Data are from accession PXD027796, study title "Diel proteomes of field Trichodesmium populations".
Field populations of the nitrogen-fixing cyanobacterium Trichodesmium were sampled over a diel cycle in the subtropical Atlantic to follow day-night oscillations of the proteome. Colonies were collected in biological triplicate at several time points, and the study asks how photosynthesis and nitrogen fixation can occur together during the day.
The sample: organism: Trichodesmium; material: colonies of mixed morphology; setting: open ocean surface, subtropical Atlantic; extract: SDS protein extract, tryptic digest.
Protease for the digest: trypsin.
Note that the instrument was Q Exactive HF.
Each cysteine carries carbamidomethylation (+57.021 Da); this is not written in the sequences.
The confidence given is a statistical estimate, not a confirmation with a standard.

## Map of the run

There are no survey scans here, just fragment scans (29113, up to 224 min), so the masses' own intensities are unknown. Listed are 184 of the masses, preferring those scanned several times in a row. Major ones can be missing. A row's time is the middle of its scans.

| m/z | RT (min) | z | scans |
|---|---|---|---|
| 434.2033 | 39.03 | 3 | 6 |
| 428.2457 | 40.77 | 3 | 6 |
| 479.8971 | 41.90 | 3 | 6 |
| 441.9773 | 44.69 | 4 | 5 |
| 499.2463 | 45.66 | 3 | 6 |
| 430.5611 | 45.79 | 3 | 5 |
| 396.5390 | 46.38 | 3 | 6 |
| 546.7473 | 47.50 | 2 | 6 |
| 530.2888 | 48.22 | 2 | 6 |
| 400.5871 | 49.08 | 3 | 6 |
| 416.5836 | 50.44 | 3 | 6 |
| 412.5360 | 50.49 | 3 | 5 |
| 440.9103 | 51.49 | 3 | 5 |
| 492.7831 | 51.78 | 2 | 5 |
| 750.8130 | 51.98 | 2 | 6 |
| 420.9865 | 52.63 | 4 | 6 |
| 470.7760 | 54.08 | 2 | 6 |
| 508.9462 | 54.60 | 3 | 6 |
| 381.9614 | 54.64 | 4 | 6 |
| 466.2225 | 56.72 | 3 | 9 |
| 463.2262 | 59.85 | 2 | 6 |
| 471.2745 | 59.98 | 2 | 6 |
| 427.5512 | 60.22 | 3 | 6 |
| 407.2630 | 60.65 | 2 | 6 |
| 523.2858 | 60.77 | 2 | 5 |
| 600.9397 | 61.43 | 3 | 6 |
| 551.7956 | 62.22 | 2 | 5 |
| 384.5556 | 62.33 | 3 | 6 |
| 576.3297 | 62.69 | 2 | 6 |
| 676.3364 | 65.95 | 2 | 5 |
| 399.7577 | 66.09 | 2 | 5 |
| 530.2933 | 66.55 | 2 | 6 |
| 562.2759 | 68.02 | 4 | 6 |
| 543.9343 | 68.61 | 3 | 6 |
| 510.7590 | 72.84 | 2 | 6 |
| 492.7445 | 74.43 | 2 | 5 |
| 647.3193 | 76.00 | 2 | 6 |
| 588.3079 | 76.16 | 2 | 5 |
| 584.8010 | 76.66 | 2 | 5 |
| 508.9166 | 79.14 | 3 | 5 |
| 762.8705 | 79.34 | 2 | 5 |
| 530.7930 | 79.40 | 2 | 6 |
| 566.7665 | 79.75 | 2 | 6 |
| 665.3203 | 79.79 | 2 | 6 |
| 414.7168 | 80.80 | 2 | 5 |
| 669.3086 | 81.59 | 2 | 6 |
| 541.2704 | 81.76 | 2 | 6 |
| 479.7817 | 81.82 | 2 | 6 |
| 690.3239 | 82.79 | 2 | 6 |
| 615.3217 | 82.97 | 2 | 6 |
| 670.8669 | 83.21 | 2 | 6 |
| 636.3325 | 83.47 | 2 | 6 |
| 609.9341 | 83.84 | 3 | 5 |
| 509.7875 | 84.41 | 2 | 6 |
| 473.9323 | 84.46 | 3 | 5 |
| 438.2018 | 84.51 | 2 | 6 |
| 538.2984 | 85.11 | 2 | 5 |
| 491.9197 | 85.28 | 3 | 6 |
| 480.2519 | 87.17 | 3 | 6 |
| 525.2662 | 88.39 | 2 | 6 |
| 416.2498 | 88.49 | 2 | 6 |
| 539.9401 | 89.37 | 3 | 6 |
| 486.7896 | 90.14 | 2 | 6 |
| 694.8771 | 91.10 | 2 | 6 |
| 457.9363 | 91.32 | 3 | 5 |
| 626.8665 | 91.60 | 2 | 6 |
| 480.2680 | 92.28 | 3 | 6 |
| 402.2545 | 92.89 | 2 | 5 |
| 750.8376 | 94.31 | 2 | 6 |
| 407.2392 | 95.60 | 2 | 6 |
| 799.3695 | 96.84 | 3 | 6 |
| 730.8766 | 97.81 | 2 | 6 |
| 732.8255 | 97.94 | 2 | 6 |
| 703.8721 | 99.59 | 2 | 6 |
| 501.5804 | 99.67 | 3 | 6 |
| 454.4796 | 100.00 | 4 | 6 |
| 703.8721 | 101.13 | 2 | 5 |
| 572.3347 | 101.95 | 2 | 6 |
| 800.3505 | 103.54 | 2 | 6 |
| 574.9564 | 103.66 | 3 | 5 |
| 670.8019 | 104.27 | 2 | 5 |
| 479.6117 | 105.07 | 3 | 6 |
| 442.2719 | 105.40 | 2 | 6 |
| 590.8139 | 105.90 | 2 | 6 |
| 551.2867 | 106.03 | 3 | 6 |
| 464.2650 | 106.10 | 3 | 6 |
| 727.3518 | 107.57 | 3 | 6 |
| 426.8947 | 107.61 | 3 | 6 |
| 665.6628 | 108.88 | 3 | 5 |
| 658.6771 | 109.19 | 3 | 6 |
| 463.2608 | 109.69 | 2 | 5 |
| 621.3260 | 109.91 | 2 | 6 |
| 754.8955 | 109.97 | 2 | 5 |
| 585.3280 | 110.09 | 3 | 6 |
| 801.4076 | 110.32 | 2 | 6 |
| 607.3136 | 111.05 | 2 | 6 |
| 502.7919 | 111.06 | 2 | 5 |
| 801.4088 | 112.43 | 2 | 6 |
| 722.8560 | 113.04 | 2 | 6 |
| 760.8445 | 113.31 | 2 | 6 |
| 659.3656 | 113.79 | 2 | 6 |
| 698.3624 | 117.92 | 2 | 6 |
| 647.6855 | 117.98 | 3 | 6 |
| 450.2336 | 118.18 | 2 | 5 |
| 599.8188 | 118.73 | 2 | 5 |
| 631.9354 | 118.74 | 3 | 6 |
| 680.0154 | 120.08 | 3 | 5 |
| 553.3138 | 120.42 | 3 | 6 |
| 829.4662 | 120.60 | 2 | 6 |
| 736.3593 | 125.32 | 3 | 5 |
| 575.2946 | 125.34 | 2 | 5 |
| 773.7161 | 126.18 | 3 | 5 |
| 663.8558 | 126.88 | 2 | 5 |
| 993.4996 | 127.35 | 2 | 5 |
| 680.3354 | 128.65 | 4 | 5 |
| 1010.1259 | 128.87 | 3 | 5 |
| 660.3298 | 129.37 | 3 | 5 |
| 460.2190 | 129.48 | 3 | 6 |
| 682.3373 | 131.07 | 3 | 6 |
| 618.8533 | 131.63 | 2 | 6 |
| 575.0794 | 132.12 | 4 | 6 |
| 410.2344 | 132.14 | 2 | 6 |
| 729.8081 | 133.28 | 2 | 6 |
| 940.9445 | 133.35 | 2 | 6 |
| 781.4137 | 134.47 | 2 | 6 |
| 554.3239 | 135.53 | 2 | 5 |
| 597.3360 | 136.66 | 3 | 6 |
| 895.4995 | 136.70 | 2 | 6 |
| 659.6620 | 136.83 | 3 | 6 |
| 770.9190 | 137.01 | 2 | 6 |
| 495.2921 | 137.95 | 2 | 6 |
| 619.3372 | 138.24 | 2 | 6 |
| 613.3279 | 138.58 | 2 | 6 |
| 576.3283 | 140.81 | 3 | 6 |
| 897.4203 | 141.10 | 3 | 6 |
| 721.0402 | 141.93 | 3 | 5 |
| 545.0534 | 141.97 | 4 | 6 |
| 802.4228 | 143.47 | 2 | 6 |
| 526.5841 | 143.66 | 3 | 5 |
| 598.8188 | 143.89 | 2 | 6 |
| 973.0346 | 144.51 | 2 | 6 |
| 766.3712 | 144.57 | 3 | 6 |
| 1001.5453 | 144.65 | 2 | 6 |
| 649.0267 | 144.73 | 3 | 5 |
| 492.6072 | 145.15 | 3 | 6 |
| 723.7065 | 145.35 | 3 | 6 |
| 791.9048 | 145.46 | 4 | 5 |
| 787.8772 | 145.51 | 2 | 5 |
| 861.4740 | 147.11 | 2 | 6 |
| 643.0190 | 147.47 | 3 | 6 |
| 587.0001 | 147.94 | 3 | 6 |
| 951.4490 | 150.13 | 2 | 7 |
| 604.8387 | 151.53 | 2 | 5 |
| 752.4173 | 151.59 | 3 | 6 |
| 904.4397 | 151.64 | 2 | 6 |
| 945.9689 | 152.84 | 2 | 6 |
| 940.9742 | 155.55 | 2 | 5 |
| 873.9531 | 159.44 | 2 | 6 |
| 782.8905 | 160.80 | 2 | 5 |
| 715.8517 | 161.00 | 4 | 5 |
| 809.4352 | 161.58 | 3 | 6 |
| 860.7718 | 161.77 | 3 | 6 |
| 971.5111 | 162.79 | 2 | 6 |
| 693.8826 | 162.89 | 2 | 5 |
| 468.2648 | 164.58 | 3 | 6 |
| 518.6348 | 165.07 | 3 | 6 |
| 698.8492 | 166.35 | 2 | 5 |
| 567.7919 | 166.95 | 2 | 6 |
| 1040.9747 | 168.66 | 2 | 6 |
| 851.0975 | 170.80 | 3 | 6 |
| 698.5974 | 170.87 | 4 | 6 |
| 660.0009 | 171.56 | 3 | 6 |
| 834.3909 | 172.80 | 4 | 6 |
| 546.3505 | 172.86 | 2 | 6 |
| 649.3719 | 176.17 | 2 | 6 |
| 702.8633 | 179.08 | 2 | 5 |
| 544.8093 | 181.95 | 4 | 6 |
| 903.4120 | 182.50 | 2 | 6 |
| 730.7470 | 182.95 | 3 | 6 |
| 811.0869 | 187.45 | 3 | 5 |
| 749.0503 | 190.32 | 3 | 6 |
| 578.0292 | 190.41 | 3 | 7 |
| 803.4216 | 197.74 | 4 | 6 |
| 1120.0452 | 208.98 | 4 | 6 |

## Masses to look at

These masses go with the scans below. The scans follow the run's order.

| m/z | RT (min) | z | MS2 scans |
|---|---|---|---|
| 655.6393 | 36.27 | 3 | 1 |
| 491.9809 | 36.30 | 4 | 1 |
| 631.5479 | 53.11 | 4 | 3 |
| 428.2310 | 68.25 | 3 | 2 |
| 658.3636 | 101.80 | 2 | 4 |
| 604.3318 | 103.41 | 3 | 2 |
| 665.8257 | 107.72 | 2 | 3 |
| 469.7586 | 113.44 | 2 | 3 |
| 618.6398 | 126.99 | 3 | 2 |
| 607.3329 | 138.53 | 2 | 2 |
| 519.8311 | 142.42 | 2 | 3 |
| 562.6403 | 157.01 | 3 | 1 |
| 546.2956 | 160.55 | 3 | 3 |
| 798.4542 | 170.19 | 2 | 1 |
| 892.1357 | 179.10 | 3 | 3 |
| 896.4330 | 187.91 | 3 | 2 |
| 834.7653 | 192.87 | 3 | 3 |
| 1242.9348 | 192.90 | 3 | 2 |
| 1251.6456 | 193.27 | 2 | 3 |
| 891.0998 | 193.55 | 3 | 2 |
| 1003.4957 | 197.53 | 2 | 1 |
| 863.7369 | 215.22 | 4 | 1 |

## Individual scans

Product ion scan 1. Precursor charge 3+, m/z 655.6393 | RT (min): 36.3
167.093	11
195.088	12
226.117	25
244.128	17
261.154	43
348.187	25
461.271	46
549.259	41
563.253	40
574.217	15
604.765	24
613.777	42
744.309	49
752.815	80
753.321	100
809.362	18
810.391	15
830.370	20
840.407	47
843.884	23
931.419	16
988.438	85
Annotated peaks: 261.154: y2 +NK; 348.187: y3 +S; 461.271: y4 +I; 840.407: y7 +TYD; 830.370: b9; 931.419: b10 +T; 988.438: b11 +G; 563.253: b12²⁺ +H; 613.777: b13²⁺ +T; 752.815: b15²⁺ +YD; 809.362: b16²⁺ +I; 244.128: y2-NH3; 604.765: b13-H2O²⁺; 744.309: b15-NH3²⁺; 167.093: int(GH-CO); 195.088: int(GH); 753.321: b15²⁺ iso1
Assignment: GTRGESGGQTGHTYDISNK
Conf.: high, 90%

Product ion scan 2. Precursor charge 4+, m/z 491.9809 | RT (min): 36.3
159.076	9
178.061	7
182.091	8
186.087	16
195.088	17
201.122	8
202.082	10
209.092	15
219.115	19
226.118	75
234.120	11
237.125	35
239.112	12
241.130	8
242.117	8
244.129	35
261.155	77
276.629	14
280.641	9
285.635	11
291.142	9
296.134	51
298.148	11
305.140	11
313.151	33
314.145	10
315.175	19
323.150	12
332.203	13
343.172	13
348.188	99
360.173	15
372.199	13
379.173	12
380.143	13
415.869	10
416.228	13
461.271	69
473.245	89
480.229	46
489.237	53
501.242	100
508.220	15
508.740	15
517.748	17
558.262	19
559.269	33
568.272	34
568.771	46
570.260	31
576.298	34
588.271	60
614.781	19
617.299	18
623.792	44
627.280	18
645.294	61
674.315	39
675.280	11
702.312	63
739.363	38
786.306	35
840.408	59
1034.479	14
Same neutral mass as scan 1, at another charge and at about the same time. The peaks in common include scan 1's y2, y3, y4 and y7.
Annotated peaks: 261.155: y2 +NK; 348.188: y3 +S; 461.271: y4 +I; 576.298: y5 +D; 739.363: y6 +Y; 840.408: y7 +T; 489.237: y8²⁺ +H; 1034.479: y9 +G; 517.748: y9²⁺; 568.272: y10²⁺ +T; 159.076: b2 +GT; 315.175: b3 +R; 372.199: b4 +G; 501.242: b5 +E; 588.271: b6 +S; 645.294: b7 +G; 323.150: b7²⁺; 702.312: b8 +G; 244.129: y2-NH3; 559.269: y5-NH3; 480.229: y8-H2O²⁺; 508.740: y9-H2O²⁺; 623.792: y11-NH3²⁺; 298.148: b3-NH3; 242.117: b5-H2O²⁺; 570.260: b6-H2O; 285.635: b6-H2O²⁺; 627.280: b7-H2O; 314.145: b7-H2O²⁺; 473.245: a5; 617.299: a7; 186.087: int(GQ); 195.088: int(GH); 201.122: int(IS); 202.082: int(SN); 239.112: int(HT); 296.134: int(TGH); 343.172: int(RGE); 380.143: int(TYD); 568.771: y10²⁺ iso1
Assignment: GTRGESGGQTGHTYDISNK
Conf.: very high, 99%

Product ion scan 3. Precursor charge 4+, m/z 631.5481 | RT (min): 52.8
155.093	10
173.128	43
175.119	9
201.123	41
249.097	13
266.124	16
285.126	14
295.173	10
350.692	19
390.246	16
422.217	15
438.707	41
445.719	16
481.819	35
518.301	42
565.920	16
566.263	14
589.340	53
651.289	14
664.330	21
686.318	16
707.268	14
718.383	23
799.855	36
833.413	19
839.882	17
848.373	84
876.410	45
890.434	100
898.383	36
Annotated peaks: 175.119: y1 +R; 390.246: y3 +SK; 518.301: y4 +Q; 589.340: y5 +A; 295.173: y5²⁺; 718.383: y6 +E; 833.413: y7 +D; 890.434: y8 +G; 445.719: y8²⁺; 266.124: b2 +HQ; 422.217: b4 +GV; 285.126: b5²⁺ +M[Oxidation]; 686.318: b13²⁺; 350.692: y6-H2O²⁺; 249.097: b2-NH3; 651.289: b6-NH3
Assignment: HQGVM[Oxidation]VGMGQKDSYVGDEAQSKR
Conf.: high, 90%

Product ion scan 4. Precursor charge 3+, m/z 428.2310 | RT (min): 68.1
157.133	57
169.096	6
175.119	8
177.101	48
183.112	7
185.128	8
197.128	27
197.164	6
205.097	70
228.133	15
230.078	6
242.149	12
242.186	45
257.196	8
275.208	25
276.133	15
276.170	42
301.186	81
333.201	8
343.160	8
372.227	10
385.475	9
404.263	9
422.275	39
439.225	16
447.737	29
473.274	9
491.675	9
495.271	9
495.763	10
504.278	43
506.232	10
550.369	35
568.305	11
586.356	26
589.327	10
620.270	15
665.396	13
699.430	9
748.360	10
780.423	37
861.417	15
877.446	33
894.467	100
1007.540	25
Annotated peaks: 275.208: y2 +KK; 422.275: y3 +F; 550.369: y4 +K; 665.396: y5 +D; 333.201: y5²⁺; 780.423: y6 +D; 894.467: y7 +N; 447.737: y7²⁺; 1007.540: y8 +L; 504.278: y8²⁺; 568.305: y10²⁺ +GA; 205.097: b2 +FG; 276.133: b3 +A; 861.417: b8; 257.196: y2-H2O; 404.263: y3-H2O; 877.446: y7-NH3; 439.225: y7-NH3²⁺; 495.271: y8-H2O²⁺; 495.763: y8-NH3²⁺; 177.101: a2; 157.133: int(AL-CO); 185.128: int(AL); 228.133: int(LN); 230.078: int(ND); 242.149: int(GAL); 276.170: int(KF); 343.160: int(LND)
Assignment: FGALNDDKFKK
Conf.: very high, 99%

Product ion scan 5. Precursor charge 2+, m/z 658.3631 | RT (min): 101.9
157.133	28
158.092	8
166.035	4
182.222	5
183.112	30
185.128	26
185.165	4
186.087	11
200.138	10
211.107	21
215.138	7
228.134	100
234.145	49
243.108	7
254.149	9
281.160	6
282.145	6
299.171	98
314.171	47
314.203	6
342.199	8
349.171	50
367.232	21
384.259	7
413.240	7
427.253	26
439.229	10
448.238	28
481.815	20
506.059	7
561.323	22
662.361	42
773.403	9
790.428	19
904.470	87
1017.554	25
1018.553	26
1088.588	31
Annotated peaks: 234.145: y2 +SK; 349.171: y3 +D; 448.238: y4 +V; 561.323: y5 +L; 790.428: y7 +QT; 904.470: y8 +N; 1017.554: y9 +L; 1088.588: y10 +A; 228.134: b2 +IN; 299.171: b3 +A; 773.403: y7-NH3; 211.107: b2-NH3; 281.160: b3-H2O; 282.145: b3-NH3; 200.138: a2; 157.133: int(AL-CO); 158.092: int(NA-CO); 185.128: int(AL); 186.087: int(NA); 215.138: int(TL); 243.108: int(NQ); 1018.553: y9 iso1
Assignment: INALNQTLVDSK
Conf.: very high, 99%

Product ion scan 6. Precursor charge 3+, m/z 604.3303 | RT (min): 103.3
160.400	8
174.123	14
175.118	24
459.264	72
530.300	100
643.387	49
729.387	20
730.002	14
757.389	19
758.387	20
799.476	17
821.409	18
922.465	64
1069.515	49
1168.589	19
Annotated peaks: 175.118: y1 +R; 459.264: y5; 530.300: y6 +A; 643.387: y7 +I; 799.476: y9 +GV; 757.389: b7; 1069.515: b11; 1168.589: b12 +V; 729.387: a7
Assignment: VMMRPAAPGTGVIAGGAVR
Conf.: high, 90%

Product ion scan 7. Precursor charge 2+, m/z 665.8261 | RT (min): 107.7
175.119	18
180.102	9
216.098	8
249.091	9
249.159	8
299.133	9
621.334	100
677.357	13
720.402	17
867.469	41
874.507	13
Annotated peaks: 175.119: y1 +R; 621.334: y5; 720.402: y6 +V; 867.469: y7 +F; 216.098: b2 +TN; 299.133: b3-H2O; 249.091: int(TM[Oxidation])
Assignment: TNTM[Oxidation]FVPYVSR
Conf.: very high, 99%

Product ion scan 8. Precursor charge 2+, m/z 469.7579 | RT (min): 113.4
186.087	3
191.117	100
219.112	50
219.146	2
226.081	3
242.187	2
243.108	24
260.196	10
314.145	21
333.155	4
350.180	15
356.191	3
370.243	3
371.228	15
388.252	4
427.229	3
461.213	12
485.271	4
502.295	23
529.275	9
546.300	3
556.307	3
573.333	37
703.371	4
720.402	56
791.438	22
Annotated peaks: 260.196: y2 +LK; 388.252: y3 +Q; 502.295: y4 +N; 573.333: y5 +A; 720.402: y6 +F; 791.438: y7 +A; 219.112: b2 +FA; 242.187: y2-H2O; 370.243: y3-H2O; 371.228: y3-NH3; 485.271: y4-NH3; 556.307: y5-NH3; 703.371: y6-NH3; 191.117: a2; 186.087: int(AN); 243.108: int(NQ); 314.145: int(ANQ); 333.155: int(FAN); 356.191: int(NQL); 427.229: int(ANQL); 461.213: int(FANQ)
Assignment: FAFANQLK
Conf.: very high, 99%

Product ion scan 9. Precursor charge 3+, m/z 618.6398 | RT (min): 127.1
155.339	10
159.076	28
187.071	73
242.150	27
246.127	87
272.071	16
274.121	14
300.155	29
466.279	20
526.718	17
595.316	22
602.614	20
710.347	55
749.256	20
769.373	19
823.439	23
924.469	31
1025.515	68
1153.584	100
Annotated peaks: 466.279: y3 +YRK; 595.316: y4 +E; 710.347: y5 +D; 823.439: y6 +L; 924.469: y7 +T; 1025.515: y8 +T; 1153.584: y10 +GA; 187.071: b2 +GE; 300.155: b3 +L; 769.373: y13-NH3²⁺; 159.076: a2; 242.150: int(LQ); 246.127: int(CI-CO); 274.121: int(CI)
Assignment: GELQCIGATTLDEYRK
Conf.: very high, 99%

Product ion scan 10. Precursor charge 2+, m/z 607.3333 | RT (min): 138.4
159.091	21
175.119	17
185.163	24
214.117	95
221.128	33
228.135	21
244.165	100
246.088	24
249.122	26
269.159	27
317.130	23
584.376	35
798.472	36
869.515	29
Annotated peaks: 244.165: y2 +PK; 584.376: y6; 798.472: y8 +DV; 869.515: y9 +A; 214.117: b3 +VGG; 228.135: int(VGA); 246.088: int(GGM); 317.130: int(GGMA)
Assignment: VGGMADVVGALPK
Conf.: high, 90%

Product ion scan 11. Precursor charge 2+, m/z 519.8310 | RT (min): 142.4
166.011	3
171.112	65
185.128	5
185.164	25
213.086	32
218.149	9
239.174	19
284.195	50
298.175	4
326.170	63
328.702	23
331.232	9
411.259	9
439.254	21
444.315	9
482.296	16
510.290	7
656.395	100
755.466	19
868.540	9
Annotated peaks: no assignments
Assignment: unknown

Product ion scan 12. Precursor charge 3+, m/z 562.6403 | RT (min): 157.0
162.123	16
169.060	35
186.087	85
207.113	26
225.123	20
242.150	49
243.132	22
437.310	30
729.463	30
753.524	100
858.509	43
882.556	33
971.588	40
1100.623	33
Annotated peaks: 729.463: y6; 858.509: y7 +E; 971.588: y8 +I; 1100.623: y9 +E; 186.087: b2 +GQ; 169.060: b2-NH3; 225.123: int(IE-H2O); 243.132: int(IE)
Assignment: GQATDIEIEAKEILR
Conf.: high, 90%

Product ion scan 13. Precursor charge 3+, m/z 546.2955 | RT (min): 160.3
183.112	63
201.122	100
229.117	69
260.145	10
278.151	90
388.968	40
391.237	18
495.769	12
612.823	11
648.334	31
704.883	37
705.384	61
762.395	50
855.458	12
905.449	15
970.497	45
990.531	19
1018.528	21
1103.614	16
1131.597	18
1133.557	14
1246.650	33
Annotated peaks: 278.151: y2 +MK; 391.237: y3 +L; 612.823: y10²⁺; 648.334: y11²⁺ +A; 704.883: y12²⁺ +L; 762.395: y13²⁺ +D; 229.117: b2 +LD; 1246.650: b11; 201.122: a2; 705.384: y12²⁺ iso1
Assignment: LDLAGRELTNYLMK
Conf.: high, 85%

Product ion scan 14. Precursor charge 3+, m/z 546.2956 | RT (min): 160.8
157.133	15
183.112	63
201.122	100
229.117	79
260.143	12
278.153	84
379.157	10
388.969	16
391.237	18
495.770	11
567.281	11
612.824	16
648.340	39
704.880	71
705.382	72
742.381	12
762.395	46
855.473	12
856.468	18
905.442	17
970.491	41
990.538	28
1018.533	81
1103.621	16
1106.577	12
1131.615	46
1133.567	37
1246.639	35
The same precursor as scan 13. Shared peaks include that scan's b2, b11, y2, y3, y10²⁺, y11²⁺, y12²⁺ and y13²⁺.
Annotated peaks: 278.153: y2 +MK; 391.237: y3 +L; 612.824: y10²⁺; 648.340: y11²⁺ +A; 704.880: y12²⁺ +L; 762.395: y13²⁺ +D; 229.117: b2 +LD; 1246.639: b11; 260.143: y2-H2O; 201.122: a2; 379.157: int(TNY); 705.382: y12²⁺ iso1
Assignment: LDLAGRELTNYLMK
Conf.: high, 85%

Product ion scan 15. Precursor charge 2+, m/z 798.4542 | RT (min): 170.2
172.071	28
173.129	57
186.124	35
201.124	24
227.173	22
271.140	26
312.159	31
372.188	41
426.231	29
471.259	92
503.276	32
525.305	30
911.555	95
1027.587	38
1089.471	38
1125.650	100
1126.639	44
Annotated peaks: 503.276: y5; 911.555: y9; 1125.650: y11 +VD; 201.124: b2 +SL; 372.188: b4 +GN; 471.259: b5 +V; 186.124: y2-H2O; 173.129: a2; 172.071: int(GN); 271.140: int(GNV)
Assignment: SLGNVVDPVIVIEGGK
Conf.: high, 90%

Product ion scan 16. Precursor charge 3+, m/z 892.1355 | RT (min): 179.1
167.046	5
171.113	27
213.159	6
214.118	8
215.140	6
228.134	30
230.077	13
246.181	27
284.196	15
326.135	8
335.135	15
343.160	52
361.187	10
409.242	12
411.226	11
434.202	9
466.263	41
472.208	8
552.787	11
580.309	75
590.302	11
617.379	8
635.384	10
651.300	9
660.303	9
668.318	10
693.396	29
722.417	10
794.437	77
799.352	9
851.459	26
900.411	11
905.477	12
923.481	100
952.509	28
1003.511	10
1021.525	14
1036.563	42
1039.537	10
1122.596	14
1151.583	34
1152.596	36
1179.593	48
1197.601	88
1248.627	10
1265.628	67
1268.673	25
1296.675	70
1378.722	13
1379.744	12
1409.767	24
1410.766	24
Annotated peaks: 246.181: y2 +VK; 409.242: y3 +Y; 466.263: y4 +G; 580.309: y5 +N; 693.396: y6 +I; 794.437: y7 +T; 923.481: y8 +E; 1036.563: y9 +L; 1151.583: y10 +D; 1265.628: y11 +N; 1378.722: y12 +L; 171.113: b2 +AV; 284.196: b3 +I; 635.384: b6 +LTH; 722.417: b7 +S; 851.459: b8 +E; 952.509: b9 +T; 1039.537: b10 +S; 1197.601: b12 +TG; 1296.675: b13 +V; 1409.767: b14 +L; 905.477: y8-H2O; 617.379: b6-H2O; 1021.525: b10-H2O; 1179.593: b12-H2O; 590.302: b12-H2O²⁺; 1268.673: a13; 213.159: int(VI); 215.140: int(LT); 228.134: int(LN); 230.077: int(ND); 335.135: int(NGY); 343.160: int(LND); 434.202: int(NGYV); 1152.596: y10 iso1; 1410.766: b14 iso1
Assignment: AVILTHSETSTGVLNDLETINGYVK
Conf.: very high, 99%

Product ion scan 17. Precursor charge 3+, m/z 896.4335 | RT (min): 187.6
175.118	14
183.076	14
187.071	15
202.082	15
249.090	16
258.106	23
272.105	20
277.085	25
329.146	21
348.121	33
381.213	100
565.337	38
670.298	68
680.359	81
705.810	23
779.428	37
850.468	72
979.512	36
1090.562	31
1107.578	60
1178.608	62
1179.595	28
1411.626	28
Annotated peaks: 381.213: y3 +YAK; 565.337: y5 +AI; 680.359: y6 +D; 779.428: y7 +V; 850.468: y8 +A; 979.512: y9 +E; 1107.578: y10 +Q; 1178.608: y11 +A; 277.085: b2 +M[Oxidation]E; 348.121: b3 +A; 670.298: b12²⁺; 705.810: b13²⁺ +A; 1090.562: y10-NH3; 249.090: a2; 187.071: int(DA); 202.082: int(SN); 329.146: int(AQE)
Assignment: M[Oxidation]EAAEKLASNYDAVAQEAVDAIYAK
Conf.: very high, 99%

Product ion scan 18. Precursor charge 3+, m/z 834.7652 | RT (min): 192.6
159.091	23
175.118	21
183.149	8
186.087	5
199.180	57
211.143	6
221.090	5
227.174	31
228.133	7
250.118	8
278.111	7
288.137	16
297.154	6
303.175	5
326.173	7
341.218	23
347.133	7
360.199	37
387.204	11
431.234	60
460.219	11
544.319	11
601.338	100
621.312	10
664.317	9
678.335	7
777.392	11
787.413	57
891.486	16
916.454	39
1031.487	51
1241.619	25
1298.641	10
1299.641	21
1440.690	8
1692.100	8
Annotated peaks: no assignments
Assignment: no reliable match

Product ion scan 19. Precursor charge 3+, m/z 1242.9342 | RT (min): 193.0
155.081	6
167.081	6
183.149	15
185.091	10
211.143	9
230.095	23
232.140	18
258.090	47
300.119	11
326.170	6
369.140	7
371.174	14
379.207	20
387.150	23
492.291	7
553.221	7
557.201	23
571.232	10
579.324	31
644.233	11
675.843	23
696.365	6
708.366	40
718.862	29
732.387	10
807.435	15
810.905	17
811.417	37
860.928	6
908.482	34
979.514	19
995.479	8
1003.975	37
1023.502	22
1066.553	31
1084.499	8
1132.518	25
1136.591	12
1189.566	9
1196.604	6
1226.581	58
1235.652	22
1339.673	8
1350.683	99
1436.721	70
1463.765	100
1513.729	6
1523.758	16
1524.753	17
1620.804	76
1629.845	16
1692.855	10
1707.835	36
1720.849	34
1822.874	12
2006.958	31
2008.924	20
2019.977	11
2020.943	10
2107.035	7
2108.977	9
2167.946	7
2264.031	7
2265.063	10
Annotated peaks: no assignments
Assignment: not identified

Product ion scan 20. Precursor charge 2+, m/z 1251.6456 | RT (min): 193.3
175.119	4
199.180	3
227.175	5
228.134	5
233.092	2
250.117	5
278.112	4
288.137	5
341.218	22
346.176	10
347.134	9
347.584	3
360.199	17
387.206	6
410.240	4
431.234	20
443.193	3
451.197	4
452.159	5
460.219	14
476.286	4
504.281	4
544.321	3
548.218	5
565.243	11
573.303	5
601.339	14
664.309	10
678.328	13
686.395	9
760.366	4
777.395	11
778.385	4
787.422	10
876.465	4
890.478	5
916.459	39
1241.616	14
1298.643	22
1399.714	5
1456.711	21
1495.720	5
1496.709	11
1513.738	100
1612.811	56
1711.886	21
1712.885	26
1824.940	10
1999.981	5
Annotated peaks: no assignments
Assignment: unidentified

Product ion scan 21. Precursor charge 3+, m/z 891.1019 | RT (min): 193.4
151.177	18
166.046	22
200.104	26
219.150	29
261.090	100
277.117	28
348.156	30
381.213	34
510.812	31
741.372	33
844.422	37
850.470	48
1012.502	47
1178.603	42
Against scan 17, the neutral mass is about 15.99 Da lighter. Shared peaks include scan 17's y3, y8 and y11. Shifted by that mass: scan 17's b2 to 261.090.
Annotated peaks: 381.213: y3 +YAK; 850.470: y8; 1178.603: y11 +AQE; 261.090: b2 +ME; 844.422: b8; 200.104: int(AQ)
Assignment: MEAAEKLASNYDAVAQEAVDAIYAK
Conf.: low, 60%

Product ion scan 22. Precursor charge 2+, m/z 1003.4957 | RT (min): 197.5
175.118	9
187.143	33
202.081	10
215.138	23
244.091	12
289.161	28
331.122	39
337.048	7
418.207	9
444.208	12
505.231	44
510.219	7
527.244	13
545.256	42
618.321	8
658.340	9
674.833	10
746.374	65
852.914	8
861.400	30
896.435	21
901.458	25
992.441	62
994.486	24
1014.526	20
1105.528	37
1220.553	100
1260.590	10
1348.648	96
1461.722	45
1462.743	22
Annotated peaks: 175.118: y1 +R; 289.161: y3 +GG; 418.207: y4 +E; 505.231: y5 +S; 618.321: y6 +I; 746.374: y7 +Q; 861.400: y8 +D; 992.441: y9 +M; 1105.528: y10 +I; 1220.553: y11 +D; 1348.648: y12 +K; 674.833: y12²⁺; 1461.722: y13 +I; 545.256: b5; 658.340: b6 +I; 901.458: b8 +KD; 1260.590: b11 +IMD; 527.244: b5-H2O; 994.486: prec-H2O²⁺; 244.091: int(DQ); 331.122: int(SEGG); 444.208: int(DQIS)
Assignment: NLSTEIKDIMDQISEGGR
Conf.: very high, 99%

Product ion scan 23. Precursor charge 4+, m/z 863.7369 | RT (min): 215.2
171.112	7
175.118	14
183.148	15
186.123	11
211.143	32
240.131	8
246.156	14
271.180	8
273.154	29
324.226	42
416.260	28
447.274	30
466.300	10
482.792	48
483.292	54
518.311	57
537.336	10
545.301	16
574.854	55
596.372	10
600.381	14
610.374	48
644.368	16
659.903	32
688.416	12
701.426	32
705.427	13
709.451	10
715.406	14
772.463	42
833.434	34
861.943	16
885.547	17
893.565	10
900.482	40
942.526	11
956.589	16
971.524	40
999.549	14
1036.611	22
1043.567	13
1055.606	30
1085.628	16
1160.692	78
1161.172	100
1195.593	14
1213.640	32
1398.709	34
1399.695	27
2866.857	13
Annotated peaks: 175.118: y1 +R; 246.156: y2 +A; 416.260: y4 +GI; 545.301: y5 +E; 273.154: y5²⁺; 644.368: y6 +V; 715.406: y7 +A; 900.482: y9 +GQ; 971.524: y10 +A; 1398.709: y15; 833.434: y18²⁺ +PGI; 861.943: y19²⁺ +G; 211.143: b2 +PL; 324.226: b3 +I; 466.300: b5 +AA; 537.336: b6 +A; 705.427: b8-H2O; 183.148: a2
Assignment: PLIAAASVVAAALAVGLGAIGPGIGQGNAAGQAVEGIAR
Conf.: high, 90%

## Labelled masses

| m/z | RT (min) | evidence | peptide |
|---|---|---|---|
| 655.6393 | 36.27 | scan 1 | GTRGESGGQTGHTYDISNK |
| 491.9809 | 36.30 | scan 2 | GTRGESGGQTGHTYDISNK |
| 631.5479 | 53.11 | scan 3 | HQGVM[Oxidation]VGMGQKDSYVGDEAQSKR |
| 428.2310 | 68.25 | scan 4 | FGALNDDKFKK |
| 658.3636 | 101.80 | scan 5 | INALNQTLVDSK |
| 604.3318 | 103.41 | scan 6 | VMMRPAAPGTGVIAGGAVR |
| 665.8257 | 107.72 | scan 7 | TNTM[Oxidation]FVPYVSR |
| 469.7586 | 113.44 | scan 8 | FAFANQLK |
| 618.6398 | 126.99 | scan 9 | GELQCIGATTLDEYRK |
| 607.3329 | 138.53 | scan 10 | VGGMADVVGALPK |
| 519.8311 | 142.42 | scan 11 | unassigned |
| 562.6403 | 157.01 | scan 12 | GQATDIEIEAKEILR |
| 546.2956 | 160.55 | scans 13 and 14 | LDLAGRELTNYLMK |
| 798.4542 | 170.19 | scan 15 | SLGNVVDPVIVIEGGK |
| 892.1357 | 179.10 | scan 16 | AVILTHSETSTGVLNDLETINGYVK |
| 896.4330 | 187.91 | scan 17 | M[Oxidation]EAAEKLASNYDAVAQEAVDAIYAK |
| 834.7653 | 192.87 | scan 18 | unassigned |
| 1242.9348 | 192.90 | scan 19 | unassigned |
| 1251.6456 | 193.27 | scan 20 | unassigned |
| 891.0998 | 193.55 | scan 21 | MEAAEKLASNYDAVAQEAVDAIYAK (uncertain) |
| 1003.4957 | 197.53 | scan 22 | NLSTEIKDIMDQISEGGR |
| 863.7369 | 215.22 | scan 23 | PLIAAASVVAAALAVGLGAIGPGIGQGNAAGQAVEGIAR |